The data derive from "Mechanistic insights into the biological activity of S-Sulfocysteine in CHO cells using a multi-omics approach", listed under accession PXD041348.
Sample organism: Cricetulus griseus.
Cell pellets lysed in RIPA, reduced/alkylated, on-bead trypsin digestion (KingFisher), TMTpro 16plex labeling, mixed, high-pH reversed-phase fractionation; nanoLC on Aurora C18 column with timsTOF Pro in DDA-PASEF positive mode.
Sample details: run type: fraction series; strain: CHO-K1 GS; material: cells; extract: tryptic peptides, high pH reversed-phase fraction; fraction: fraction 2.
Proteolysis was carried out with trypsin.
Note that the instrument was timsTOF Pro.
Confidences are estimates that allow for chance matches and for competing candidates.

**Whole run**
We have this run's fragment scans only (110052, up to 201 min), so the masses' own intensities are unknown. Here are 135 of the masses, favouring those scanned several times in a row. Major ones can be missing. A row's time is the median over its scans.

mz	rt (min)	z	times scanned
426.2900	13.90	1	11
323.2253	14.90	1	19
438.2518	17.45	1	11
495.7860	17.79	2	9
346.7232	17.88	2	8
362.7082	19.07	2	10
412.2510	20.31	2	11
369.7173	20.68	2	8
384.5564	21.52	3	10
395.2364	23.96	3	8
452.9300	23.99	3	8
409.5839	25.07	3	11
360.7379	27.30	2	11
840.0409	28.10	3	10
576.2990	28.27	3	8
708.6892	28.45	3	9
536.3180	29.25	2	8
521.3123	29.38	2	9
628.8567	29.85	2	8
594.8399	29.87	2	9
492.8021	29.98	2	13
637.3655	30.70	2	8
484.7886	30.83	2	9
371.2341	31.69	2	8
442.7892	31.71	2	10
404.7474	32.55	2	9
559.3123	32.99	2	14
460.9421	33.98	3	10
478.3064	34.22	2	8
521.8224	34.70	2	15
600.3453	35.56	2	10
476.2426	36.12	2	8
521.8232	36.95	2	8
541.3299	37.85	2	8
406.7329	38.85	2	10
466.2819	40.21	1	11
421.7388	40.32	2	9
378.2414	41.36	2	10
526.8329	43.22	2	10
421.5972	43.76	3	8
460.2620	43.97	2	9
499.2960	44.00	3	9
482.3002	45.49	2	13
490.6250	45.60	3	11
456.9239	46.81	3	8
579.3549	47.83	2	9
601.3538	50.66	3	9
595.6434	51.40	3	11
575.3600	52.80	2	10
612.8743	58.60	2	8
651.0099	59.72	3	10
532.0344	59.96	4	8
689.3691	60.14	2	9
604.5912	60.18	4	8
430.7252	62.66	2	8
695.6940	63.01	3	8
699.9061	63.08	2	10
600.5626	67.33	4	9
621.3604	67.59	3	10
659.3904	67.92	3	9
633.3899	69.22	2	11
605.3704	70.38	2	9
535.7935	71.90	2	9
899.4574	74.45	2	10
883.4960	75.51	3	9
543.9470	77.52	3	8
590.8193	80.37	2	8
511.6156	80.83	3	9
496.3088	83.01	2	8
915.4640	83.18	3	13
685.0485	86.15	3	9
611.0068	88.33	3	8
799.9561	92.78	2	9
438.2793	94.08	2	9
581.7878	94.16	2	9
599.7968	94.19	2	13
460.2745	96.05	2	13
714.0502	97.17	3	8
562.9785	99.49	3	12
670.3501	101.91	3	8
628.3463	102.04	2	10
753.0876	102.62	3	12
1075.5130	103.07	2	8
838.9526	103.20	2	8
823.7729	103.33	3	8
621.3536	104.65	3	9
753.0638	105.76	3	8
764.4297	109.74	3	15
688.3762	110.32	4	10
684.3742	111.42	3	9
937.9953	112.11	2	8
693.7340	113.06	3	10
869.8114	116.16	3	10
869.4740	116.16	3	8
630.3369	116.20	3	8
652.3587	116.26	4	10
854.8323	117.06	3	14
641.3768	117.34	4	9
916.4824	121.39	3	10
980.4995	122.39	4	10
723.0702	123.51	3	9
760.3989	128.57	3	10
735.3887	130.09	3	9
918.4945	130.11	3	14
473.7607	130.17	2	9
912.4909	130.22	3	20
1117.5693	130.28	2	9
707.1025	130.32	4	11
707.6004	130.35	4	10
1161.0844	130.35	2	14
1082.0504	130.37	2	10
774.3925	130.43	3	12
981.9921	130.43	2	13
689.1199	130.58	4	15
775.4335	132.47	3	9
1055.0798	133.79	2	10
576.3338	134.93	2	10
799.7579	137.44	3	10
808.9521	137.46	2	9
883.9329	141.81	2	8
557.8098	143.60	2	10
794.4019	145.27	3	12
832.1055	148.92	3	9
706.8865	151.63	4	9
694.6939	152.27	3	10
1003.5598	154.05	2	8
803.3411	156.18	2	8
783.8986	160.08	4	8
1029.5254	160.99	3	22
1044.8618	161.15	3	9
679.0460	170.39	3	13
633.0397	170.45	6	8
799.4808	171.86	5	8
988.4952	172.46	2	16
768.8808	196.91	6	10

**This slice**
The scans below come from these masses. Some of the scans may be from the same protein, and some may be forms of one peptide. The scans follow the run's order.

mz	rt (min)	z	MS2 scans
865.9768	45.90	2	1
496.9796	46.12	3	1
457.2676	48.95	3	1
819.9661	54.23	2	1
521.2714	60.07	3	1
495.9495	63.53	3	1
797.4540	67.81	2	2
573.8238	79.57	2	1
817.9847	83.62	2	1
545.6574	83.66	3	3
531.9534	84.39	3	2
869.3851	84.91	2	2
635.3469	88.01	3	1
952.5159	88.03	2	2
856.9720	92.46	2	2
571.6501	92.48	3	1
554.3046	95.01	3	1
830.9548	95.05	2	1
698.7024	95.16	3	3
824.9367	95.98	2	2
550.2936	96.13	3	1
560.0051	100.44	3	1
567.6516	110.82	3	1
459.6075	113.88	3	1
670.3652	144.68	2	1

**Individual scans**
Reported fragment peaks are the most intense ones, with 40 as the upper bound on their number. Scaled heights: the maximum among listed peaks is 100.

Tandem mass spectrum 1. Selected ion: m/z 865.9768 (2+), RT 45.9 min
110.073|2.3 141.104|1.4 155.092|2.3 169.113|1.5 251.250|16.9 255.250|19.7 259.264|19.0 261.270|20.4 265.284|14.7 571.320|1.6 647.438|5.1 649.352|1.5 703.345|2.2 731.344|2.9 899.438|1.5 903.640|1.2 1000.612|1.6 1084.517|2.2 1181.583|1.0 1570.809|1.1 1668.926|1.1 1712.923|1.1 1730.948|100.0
Proposed peptide: [TMTpro]-EHC[Carbamidomethyl]PAGQPVK[TMTpro] (prob. 0.90)
Marked peaks: immonium H (110.073), b2 (571.320), y3 (647.438), y9++ (649.352), a3 (703.345), b3 (731.344), b5 (899.438), y7 (1000.612), b7 (1084.517), b8 (1181.583), prec (1730.948)

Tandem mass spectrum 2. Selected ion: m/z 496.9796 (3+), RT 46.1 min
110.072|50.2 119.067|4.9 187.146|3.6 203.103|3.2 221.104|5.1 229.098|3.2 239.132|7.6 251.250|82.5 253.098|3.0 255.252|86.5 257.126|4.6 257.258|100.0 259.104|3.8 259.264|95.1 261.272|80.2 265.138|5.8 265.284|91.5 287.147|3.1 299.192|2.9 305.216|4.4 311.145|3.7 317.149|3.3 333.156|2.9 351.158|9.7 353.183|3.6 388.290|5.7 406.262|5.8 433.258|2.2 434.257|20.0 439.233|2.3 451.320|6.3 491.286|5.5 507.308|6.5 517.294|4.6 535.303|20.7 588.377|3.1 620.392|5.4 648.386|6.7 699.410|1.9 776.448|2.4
Proposed peptide: [TMTpro]-ETIHPRK[TMTpro] (prob. 0.30)
Marked peaks: immonium H (110.072), tag ion (305.216), a1 (406.262), b1 (434.257), y1 (451.320), a2 (507.308), b2-H2O (517.294), b2 (535.303), a3 (620.392), b3 (648.386)

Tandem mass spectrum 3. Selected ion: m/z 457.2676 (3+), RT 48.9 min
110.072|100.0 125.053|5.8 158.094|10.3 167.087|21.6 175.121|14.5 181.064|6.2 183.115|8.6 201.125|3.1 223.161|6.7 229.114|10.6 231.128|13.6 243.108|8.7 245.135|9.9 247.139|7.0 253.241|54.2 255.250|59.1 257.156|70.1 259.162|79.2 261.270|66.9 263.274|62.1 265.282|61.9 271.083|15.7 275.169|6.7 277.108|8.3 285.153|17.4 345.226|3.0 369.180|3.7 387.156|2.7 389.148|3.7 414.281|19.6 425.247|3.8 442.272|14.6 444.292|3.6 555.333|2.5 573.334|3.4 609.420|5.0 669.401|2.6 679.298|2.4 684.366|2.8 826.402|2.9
Proposed peptide: [TMTpro]-HLNQEVAVR (prob. 0.99)
Marked peaks: immonium H (110.072), y1-NH3 (158.094), y1 (175.121), y2-NH3 (257.156), y3 (345.226), a1 (414.281), b1 (442.272), y4 (444.292), y5-H2O (555.333), y5 (573.334), b3 (669.401), y6-NH3 (684.366)

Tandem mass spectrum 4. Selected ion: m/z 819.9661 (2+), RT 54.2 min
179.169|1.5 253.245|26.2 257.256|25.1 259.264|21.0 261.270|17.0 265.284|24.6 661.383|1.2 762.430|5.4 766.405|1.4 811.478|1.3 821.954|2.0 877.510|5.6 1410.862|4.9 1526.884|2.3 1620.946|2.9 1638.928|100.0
Proposed peptide: [Acetyl]-ADK[TMTpro]TPGGSQK[TMTpro] (prob. 0.90)
Marked peaks: b3 (661.383), b4 (762.430), y6 (877.510), y8 (1410.862), prec (1638.928)

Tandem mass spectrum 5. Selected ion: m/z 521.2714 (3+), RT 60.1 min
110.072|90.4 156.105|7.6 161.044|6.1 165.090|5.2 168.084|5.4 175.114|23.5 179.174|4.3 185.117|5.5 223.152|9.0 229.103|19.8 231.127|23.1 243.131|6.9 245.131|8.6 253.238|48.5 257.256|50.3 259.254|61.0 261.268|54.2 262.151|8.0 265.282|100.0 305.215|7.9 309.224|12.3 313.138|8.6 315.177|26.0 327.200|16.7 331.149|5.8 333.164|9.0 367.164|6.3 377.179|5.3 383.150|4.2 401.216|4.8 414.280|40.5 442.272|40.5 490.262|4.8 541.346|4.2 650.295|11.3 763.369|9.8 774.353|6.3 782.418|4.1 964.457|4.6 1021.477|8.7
Proposed peptide: [TMTpro]-HVGSNLC[Carbamidomethyl]LDSR (prob. 0.99)
Marked peaks: immonium H (110.072), y2 (262.151), tag ion (305.215), y3 (377.179), a1 (414.280), b1 (442.272), y4 (490.262), b2 (541.346), y5 (650.295), y6 (763.369), b5-NH3 (782.418), y8 (964.457), y9 (1021.477)

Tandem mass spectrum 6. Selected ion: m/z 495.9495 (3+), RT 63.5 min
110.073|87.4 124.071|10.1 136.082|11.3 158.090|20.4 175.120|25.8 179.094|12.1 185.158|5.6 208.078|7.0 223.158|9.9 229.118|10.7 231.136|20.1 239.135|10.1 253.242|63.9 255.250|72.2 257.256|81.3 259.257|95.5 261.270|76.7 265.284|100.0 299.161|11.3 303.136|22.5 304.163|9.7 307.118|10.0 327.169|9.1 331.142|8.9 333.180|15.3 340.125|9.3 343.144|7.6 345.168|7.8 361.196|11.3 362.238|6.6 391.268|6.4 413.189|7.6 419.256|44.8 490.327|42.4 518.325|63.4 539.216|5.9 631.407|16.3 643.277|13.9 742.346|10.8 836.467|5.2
Proposed peptide: [TMTpro]-GGVILVSHDER (prob. 0.99)
Marked peaks: immonium H (110.073), y1-NH3 (158.090), y1 (175.120), y2 (304.163), internal SHD (340.125), b1 (362.238), a2 (391.268), b2 (419.256), a3 (490.327), b3 (518.325), y4-NH3 (539.216), b4 (631.407), y5 (643.277), y6 (742.346)

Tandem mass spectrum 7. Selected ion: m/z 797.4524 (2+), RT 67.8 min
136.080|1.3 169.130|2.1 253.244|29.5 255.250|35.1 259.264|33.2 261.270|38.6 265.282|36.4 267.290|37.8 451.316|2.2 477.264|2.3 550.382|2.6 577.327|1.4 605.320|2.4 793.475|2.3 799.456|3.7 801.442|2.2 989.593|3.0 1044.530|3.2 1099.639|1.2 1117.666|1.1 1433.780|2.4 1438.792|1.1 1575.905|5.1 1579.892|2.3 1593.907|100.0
Proposed peptide: [TMTpro]-GDQPVQDVK[TMTpro] (prob. 0.90)
Marked peaks: y1 (451.316), b2 (477.264), y2 (550.382), a3 (577.327), b3 (605.320), y4 (793.475), b5 (801.442), y6 (989.593), b7 (1044.530), y7-H2O (1099.639), y7 (1117.666), prec (1593.907)

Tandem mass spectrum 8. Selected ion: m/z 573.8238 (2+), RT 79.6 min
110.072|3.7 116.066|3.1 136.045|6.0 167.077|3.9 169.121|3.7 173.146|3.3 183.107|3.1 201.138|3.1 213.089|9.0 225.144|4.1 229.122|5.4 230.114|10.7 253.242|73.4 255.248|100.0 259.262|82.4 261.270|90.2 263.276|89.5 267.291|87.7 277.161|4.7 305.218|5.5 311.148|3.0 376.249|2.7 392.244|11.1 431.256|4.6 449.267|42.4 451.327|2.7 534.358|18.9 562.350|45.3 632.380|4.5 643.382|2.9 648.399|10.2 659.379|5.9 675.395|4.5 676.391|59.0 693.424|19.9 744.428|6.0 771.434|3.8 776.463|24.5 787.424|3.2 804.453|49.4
Proposed peptide: [TMTpro]-SGLNQIPN (prob. 0.99)
Marked peaks: y2-NH3 (213.089), y2 (230.114), b1 (392.244), b2-H2O (431.256), b2 (449.267), a3 (534.358), b3 (562.350), a4 (648.399), b4 (676.391), b5-NH3 (787.424), b5 (804.453)

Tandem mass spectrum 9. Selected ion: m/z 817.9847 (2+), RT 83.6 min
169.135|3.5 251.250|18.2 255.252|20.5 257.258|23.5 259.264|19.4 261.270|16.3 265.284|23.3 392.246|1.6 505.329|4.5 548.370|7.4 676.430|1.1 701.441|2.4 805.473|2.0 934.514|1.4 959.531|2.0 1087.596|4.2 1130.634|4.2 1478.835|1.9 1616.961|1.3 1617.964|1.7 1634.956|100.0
Proposed peptide: [TMTpro]-SLPVEEQPK[TMTpro] (prob. 0.90)
Marked peaks: b1 (392.246), b2 (505.329), y2 (548.370), y3 (676.430), b4 (701.441), y4 (805.473), y5 (934.514), b6 (959.531), b7 (1087.596), y7 (1130.634), prec (1634.956)

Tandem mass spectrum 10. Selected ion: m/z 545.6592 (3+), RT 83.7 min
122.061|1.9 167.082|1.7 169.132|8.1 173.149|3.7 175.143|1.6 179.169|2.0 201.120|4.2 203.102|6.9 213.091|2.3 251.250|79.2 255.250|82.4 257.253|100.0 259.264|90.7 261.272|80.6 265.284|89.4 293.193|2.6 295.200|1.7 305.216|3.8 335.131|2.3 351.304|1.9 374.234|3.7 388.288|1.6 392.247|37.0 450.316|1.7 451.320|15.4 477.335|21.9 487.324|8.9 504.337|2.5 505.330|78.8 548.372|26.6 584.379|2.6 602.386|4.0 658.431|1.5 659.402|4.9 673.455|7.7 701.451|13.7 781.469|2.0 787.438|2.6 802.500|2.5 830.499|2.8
Same neutral mass as scan 9, at another charge and at about the same time. Recurring here: that scan's b1, b2, b4 and y2.
Proposed peptide: [TMTpro]-SLPVEEQPK[TMTpro] (prob. 0.99)
Marked peaks: tag ion (305.216), b1 (392.247), y1 (451.320), a2 (477.335), b2-H2O (487.324), b2 (505.330), y2 (548.372), b3 (602.386), y3-NH3 (659.402), a4 (673.455), b4 (701.451), a5 (802.500), b5 (830.499)

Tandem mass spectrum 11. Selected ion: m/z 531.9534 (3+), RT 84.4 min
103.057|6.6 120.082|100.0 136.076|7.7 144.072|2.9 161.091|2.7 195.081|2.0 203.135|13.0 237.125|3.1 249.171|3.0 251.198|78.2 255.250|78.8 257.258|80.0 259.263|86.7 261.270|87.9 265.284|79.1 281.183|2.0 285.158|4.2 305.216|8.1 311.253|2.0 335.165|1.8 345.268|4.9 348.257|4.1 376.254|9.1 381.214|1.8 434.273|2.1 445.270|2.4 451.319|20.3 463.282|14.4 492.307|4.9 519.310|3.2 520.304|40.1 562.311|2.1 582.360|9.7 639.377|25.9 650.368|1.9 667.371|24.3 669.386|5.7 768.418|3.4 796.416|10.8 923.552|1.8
Proposed peptide: [TMTpro]-ASGFEESMK[TMTpro] (prob. 0.99)
Marked peaks: immonium F (120.082), tag ion (305.216), a1 (348.257), b1 (376.254), b2-H2O (445.270), y1 (451.319), b2 (463.282), a3 (492.307), b3 (520.304), y2 (582.360), a4 (639.377), b4 (667.371), y3 (669.386), a5 (768.418), b5 (796.416)

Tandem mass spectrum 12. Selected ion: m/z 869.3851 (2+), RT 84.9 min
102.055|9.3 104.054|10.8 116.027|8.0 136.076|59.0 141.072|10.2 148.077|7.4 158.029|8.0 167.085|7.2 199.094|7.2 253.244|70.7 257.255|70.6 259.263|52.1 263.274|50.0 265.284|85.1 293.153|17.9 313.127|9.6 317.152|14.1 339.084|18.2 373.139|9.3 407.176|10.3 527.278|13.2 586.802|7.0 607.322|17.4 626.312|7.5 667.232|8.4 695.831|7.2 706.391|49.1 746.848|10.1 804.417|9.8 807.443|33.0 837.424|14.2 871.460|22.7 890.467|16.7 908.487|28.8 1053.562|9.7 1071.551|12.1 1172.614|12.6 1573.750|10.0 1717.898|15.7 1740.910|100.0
Proposed peptide: [TMTpro]-GNMVTTYTDC[Carbamidomethyl]SGQ (prob. 0.99)
Marked peaks: immonium M (104.054), immonium Y (136.076), b3 (607.322), y6 (667.232), b4 (706.391), b5 (807.443), b6 (908.487), b7 (1071.551)

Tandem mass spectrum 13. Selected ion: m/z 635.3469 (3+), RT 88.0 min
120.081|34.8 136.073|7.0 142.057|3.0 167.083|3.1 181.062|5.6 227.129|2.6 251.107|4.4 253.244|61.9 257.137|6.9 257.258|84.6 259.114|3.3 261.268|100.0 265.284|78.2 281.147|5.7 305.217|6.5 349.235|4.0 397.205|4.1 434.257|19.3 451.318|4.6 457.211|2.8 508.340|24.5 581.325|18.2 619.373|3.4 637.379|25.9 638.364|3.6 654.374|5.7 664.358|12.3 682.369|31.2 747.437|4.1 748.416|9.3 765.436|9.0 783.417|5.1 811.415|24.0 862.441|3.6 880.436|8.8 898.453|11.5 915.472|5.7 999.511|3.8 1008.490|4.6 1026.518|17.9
Proposed peptide: [TMTpro]-EFTESQLQEGK[TMTpro] (prob. 0.99)
Marked peaks: immonium F (120.081), b1 (434.257), y1 (451.318), y2 (508.340), b2 (581.325), y3-H2O (619.373), y3 (637.379), a3 (654.374), b3-H2O (664.358), b3 (682.369), y4-H2O (747.437), y4-NH3 (748.416), y4 (765.436), a4 (783.417), b4 (811.415), b5-H2O (880.436), b5 (898.453), b6-H2O (1008.490), b6 (1026.518)

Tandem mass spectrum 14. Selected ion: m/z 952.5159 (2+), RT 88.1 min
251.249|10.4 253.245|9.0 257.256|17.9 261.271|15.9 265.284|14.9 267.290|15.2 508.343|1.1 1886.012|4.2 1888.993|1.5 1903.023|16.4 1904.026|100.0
Proposed peptide: [TMTpro]-EFTESQLQEGK[TMTpro] (prob. 0.60)
Marked peaks: y2 (508.343), prec (1904.026)

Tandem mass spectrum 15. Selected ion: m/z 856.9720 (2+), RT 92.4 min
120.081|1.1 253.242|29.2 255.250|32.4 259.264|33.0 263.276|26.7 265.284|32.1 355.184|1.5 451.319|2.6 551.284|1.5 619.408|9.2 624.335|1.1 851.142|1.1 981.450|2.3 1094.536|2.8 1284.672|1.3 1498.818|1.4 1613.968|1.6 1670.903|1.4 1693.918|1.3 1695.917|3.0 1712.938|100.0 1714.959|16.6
Proposed peptide: [TMTpro]-MDTEEALPAK[TMTpro] (prob. 0.90)
Marked peaks: y1 (451.319), b2 (551.284), y3 (619.408), a3 (624.335), b6 (981.450), b7 (1094.536), prec (1712.938)

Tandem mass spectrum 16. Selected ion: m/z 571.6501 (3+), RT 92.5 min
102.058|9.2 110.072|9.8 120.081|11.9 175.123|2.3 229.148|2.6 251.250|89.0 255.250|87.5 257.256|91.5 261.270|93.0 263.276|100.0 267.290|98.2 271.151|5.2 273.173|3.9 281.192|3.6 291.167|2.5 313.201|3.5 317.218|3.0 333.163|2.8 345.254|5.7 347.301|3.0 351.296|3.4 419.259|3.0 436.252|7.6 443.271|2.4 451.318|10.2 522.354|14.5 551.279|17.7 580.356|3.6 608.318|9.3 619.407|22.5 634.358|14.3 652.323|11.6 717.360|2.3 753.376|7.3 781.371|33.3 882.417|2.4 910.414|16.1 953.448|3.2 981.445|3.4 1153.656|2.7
Same neutral mass as scan 15, in a different charge state and at about the same time. The peaks in common include scan 15's b2, b6, y1 and y3.
Proposed peptide: [TMTpro]-MDTEEALPAK[TMTpro] (prob. 0.99)
Marked peaks: b1 (436.252), y1 (451.318), y2 (522.354), b2 (551.279), y3 (619.407), b3 (652.323), a4 (753.376), b4 (781.371), a5 (882.417), b5 (910.414), a6 (953.448), b6 (981.445)

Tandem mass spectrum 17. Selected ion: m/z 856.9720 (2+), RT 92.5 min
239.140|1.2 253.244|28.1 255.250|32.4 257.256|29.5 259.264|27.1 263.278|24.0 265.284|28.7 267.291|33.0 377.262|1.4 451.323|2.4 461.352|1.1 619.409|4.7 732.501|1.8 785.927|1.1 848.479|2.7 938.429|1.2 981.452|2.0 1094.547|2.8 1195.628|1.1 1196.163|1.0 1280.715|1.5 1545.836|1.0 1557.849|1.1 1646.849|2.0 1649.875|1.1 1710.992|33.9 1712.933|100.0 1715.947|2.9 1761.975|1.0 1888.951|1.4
Same precursor as scan 15 and at about the same time. Recurring here: scan 15's b6, b7, y1 and y3.
Proposed peptide: [TMTpro]-MDTEEALPAK[TMTpro] (prob. 0.90)
Marked peaks: y1 (451.323), y3 (619.409), y4 (732.501), prec-NH3++ (848.479), b6 (981.452), b7 (1094.547)

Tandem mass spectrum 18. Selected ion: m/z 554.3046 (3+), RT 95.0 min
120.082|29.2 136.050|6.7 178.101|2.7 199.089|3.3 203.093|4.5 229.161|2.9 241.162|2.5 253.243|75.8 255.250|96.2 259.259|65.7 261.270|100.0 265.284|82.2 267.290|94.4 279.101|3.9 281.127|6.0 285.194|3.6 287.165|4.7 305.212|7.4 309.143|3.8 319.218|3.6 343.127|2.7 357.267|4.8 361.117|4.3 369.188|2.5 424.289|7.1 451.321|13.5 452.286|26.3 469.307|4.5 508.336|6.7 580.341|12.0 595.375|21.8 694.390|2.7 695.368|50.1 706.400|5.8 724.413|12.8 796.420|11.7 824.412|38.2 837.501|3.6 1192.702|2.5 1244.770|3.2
Proposed peptide: [TMTpro]-FQDELESGK[TMTpro] (prob. 0.99)
Marked peaks: immonium F (120.082), tag ion (305.212), a1 (424.289), y1 (451.321), b1 (452.286), y2 (508.336), b2 (580.341), y3 (595.375), b3 (695.368), y4-H2O (706.400), y4 (724.413), a4 (796.420), b4 (824.412), y5 (837.501)

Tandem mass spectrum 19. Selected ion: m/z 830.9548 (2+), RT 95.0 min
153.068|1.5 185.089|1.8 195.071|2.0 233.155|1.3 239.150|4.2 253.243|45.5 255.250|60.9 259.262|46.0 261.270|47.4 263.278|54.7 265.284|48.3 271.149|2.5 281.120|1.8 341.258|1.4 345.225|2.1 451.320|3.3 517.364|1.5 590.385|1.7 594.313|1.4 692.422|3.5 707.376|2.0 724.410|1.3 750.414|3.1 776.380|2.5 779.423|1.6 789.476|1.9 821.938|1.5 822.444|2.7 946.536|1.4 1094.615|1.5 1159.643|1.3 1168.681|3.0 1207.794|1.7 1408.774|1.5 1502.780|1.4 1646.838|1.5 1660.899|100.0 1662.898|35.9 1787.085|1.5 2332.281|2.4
Proposed peptide: [TMTpro]-FQDELESGK[TMTpro] (prob. 0.65); [TMTpro]-NQFNRGGGHRGR as its M+1 isotope (prob. 0.10)
Marked peaks for the first candidate: y1 (451.320), y4-NH3 (707.376), y4 (724.410), prec-H2O++ (821.938), prec-NH3++ (822.444), prec (1660.899)

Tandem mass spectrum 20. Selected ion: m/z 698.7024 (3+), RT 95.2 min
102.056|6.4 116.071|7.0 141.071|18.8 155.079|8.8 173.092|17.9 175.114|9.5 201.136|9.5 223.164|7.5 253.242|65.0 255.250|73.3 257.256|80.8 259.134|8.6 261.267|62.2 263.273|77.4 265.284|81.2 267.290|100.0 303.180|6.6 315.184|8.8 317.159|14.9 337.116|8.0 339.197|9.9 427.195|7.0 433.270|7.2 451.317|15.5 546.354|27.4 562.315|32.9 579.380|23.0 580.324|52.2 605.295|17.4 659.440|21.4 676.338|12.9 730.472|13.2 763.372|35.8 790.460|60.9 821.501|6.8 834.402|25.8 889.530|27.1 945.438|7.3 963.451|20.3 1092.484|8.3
Proposed peptide: [TMTpro]-TSSPLVLEEASASQAGSR (prob. 0.99)
Marked peaks: immonium E (102.056), b3-H2O (562.315), b3 (580.324), y6 (605.295), y7 (676.338), y8 (763.372), b5 (790.460), y9 (834.402), b6 (889.530), y10-H2O (945.438), y10 (963.451), y11 (1092.484)

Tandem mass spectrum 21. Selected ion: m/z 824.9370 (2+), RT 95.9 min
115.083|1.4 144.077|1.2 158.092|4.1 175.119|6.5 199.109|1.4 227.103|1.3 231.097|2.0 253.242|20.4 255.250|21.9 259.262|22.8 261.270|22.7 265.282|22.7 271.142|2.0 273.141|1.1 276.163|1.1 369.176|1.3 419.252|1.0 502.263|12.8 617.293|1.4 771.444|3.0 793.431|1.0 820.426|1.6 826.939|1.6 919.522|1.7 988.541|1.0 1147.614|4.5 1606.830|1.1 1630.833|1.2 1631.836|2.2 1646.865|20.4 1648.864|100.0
Proposed peptide: [TMTpro]-NC[Carbamidomethyl]LQVLDPETR (prob. 0.90)
Marked peaks: y1-NH3 (158.092), y1 (175.119), y2 (276.163), b1 (419.252), y4 (502.263), y5 (617.293), b4 (820.426), b7 (1147.614), prec (1648.864)

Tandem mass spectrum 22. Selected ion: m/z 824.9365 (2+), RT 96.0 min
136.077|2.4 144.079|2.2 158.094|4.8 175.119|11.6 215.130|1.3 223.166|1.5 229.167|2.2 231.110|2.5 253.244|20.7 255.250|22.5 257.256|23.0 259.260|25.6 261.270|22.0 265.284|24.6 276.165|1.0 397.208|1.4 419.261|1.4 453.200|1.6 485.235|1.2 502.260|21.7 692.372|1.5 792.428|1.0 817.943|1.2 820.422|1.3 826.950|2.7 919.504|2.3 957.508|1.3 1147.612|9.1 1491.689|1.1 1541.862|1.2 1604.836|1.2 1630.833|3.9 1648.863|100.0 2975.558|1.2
Same precursor as scan 21 and at about the same time. The peaks in common include that scan's b1, b4, b7, y1, y2 and y4.
Proposed peptide: [TMTpro]-NC[Carbamidomethyl]LQVLDPETR (prob. 0.99)
Marked peaks: y1-NH3 (158.094), y1 (175.119), y2 (276.165), b1 (419.261), y4-NH3 (485.235), y4 (502.260), b3 (692.372), b4 (820.422), b5 (919.504), y8 (957.508), b7 (1147.612), prec (1648.863)

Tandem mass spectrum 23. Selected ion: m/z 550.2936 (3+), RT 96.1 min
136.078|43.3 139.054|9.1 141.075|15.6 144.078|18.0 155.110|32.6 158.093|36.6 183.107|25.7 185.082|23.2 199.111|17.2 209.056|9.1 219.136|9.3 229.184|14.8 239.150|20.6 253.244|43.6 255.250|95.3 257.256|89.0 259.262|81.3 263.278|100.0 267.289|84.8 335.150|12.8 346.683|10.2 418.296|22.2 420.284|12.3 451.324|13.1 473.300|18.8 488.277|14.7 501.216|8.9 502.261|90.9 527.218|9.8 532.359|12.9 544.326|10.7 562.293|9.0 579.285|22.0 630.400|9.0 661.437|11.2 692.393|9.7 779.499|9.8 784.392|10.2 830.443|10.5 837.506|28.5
Proposed peptide: [TMTpro]-NC[Carbamidomethyl]LQVLDPETR (prob. 0.60)
Marked peaks: y1-NH3 (158.093), y4 (502.261), b2 (579.285)

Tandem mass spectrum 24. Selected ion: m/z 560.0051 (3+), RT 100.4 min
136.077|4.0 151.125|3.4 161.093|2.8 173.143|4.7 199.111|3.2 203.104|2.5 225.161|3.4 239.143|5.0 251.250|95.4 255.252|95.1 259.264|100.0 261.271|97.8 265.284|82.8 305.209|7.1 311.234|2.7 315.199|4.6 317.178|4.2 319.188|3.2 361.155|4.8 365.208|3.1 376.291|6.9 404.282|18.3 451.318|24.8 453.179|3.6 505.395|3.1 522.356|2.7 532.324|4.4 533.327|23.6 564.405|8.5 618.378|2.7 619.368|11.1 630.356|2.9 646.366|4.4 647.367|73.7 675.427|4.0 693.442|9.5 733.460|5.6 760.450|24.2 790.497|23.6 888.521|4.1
Proposed peptide: [TMTpro]-VENLQPEIK[TMTpro] (prob. 0.99)
Marked peaks: a1 (376.291), b1 (404.282), y1 (451.318), b2 (533.327), y2 (564.405), a3 (619.368), b3 (647.367), y3-H2O (675.427), y3 (693.442), b4 (760.450), y4 (790.497), b5 (888.521)

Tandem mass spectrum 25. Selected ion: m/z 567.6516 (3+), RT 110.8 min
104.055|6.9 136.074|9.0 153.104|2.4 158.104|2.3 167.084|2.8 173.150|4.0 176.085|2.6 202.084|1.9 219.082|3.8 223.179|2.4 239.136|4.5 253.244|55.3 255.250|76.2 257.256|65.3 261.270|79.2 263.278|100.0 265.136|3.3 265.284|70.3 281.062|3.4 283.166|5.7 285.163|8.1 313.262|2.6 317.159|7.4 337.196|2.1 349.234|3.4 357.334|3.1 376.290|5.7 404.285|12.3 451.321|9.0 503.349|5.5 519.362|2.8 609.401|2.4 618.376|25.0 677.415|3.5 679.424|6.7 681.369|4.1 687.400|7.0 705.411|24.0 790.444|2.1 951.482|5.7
Proposed peptide: [TMTpro]-VVDSMDALDK[TMTpro] (prob. 0.99)
Marked peaks: immonium M (104.055), a1 (376.290), b1 (404.285), y1 (451.321), b2 (503.349), b3 (618.376), a4 (677.415), y3 (679.424), b4-H2O (687.400), b4 (705.411), b6 (951.482)

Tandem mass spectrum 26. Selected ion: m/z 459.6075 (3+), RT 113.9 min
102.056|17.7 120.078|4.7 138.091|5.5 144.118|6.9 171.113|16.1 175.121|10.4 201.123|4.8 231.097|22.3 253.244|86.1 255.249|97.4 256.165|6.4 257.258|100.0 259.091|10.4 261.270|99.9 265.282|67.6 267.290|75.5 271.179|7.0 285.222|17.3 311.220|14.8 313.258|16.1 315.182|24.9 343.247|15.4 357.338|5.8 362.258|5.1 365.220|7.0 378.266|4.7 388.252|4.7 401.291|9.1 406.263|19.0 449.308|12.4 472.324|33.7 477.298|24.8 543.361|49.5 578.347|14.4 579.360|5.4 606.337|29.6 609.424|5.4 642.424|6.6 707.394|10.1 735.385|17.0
Proposed peptide: [TMTpro]-TAEEVAALIR (prob. 0.99)
Marked peaks: immonium E (102.056), y1 (175.121), internal AAL (256.165), y2-NH3 (271.179), a1 (378.266), y3 (401.291), b1 (406.263), a2 (449.308), y4 (472.324), b2 (477.298), y5 (543.361), a3 (578.347), b3 (606.337), y6 (642.424), a4 (707.394), b4 (735.385)

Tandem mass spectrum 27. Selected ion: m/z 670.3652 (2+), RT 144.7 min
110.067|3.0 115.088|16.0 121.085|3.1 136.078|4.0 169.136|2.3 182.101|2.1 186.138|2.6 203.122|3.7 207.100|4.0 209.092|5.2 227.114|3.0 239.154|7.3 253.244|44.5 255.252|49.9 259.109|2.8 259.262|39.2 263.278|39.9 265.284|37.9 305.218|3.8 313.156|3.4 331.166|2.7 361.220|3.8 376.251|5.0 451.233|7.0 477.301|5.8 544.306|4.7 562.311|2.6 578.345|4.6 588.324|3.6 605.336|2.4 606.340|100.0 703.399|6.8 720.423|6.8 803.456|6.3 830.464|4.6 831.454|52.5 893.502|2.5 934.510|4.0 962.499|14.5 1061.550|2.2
Proposed peptide: [TMTpro]-ATEPQMVLF (prob. 0.98)
Marked peaks: b1 (376.251), b2 (477.301), a3 (578.345), b3-H2O (588.324), b3 (606.340), b4 (703.399), a5 (803.456), b5 (831.454), b6 (962.499), b7 (1061.550)

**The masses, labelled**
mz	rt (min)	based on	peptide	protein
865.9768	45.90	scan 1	[TMTpro]-EHC[Carbamidomethyl]PAGQPVK[TMTpro]	Prpf8
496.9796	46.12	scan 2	[TMTpro]-ETIHPRK[TMTpro] (only a guess)	Prpf8, if the peptide is right
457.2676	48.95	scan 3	[TMTpro]-HLNQEVAVR	Cytochrome c oxidase assembly protein 18 (G3IAM0)
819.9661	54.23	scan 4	[Acetyl]-ADK[TMTpro]TPGGSQK[TMTpro]	U2surp
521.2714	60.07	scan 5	[TMTpro]-HVGSNLC[Carbamidomethyl]LDSR	Galnt2
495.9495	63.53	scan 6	[TMTpro]-GGVILVSHDER	Abcf3
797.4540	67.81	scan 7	[TMTpro]-GDQPVQDVK[TMTpro]	Rabepk
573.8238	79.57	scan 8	[TMTpro]-SGLNQIPN	Prpf8
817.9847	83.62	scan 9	[TMTpro]-SLPVEEQPK[TMTpro]	Prpf8
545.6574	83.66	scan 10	[TMTpro]-SLPVEEQPK[TMTpro]	Prpf8
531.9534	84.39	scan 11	[TMTpro]-ASGFEESMK[TMTpro]	Prpf8
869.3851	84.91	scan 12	[TMTpro]-GNMVTTYTDC[Carbamidomethyl]SGQ	DNAJB9
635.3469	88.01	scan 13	[TMTpro]-EFTESQLQEGK[TMTpro]	Tagln
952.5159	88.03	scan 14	[TMTpro]-EFTESQLQEGK[TMTpro] (uncertain)	Tagln, if the peptide is right
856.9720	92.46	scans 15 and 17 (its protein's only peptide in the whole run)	[TMTpro]-MDTEEALPAK[TMTpro]	Pno1 (rests on one peptide)
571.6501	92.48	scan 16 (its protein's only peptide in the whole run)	[TMTpro]-MDTEEALPAK[TMTpro]	Pno1 (rests on one peptide)
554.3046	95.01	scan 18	[TMTpro]-FQDELESGK[TMTpro]	U2surp
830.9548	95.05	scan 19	[TMTpro]-FQDELESGK[TMTpro] (uncertain)	U2surp, if the peptide is right
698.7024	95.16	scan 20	[TMTpro]-TSSPLVLEEASASQAGSR	Abcf3
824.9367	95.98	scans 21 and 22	[TMTpro]-NC[Carbamidomethyl]LQVLDPETR	Rabepk
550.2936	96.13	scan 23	[TMTpro]-NC[Carbamidomethyl]LQVLDPETR (uncertain)	Rabepk, if the peptide is right
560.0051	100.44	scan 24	[TMTpro]-VENLQPEIK[TMTpro]	Cytochrome c oxidase assembly protein 18 (G3IAM0)
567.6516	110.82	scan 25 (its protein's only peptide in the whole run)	[TMTpro]-VVDSMDALDK[TMTpro]	Mrpl47 (rests on one peptide)
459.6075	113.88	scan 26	[TMTpro]-TAEEVAALIR	Prpf8
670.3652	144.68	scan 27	[TMTpro]-ATEPQMVLF	Prpf8

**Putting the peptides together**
- Scans 1, 8, 9, 10, 11, 26 and 27: 6 peptides of Pre-mRNA-processing-splicing factor 8 (Prpf8, A0A9J7GDA7). These scans cover residues 433-442, 1506-1514, 1524-1531, 1841-1859 and 1909-1917 of its 2335 residues. Scan 2 may belong here too.
- Scans 3 and 24: 2 peptides of Cytochrome c oxidase assembly protein 18 (LOC100768660, G3IAM0). These scans cover residues 109-117 and 122-130 of its 331 residues.
- Scans 4 and 18: 2 peptides of U2 snRNP-associated SURP motif-containing protein (U2surp, A0A061I1F7). These scans cover residues 2-11 and 854-862 of its 1029 residues. Scan 19 may belong here too.
- Scans 6 and 20: 2 peptides of ATP-binding cassette sub-family F member 3 (Abcf3, A0A8C2LA92). These scans cover residues 145-162 and 658-668 of its 709 residues.
- Scans 7, 21 and 22: 2 peptides of Rab9 effector protein with kelch motifs (Rabepk, G3I8S0). These scans cover residues 114-124 and 161-169 of its 372 residues. Scan 23 may belong here too.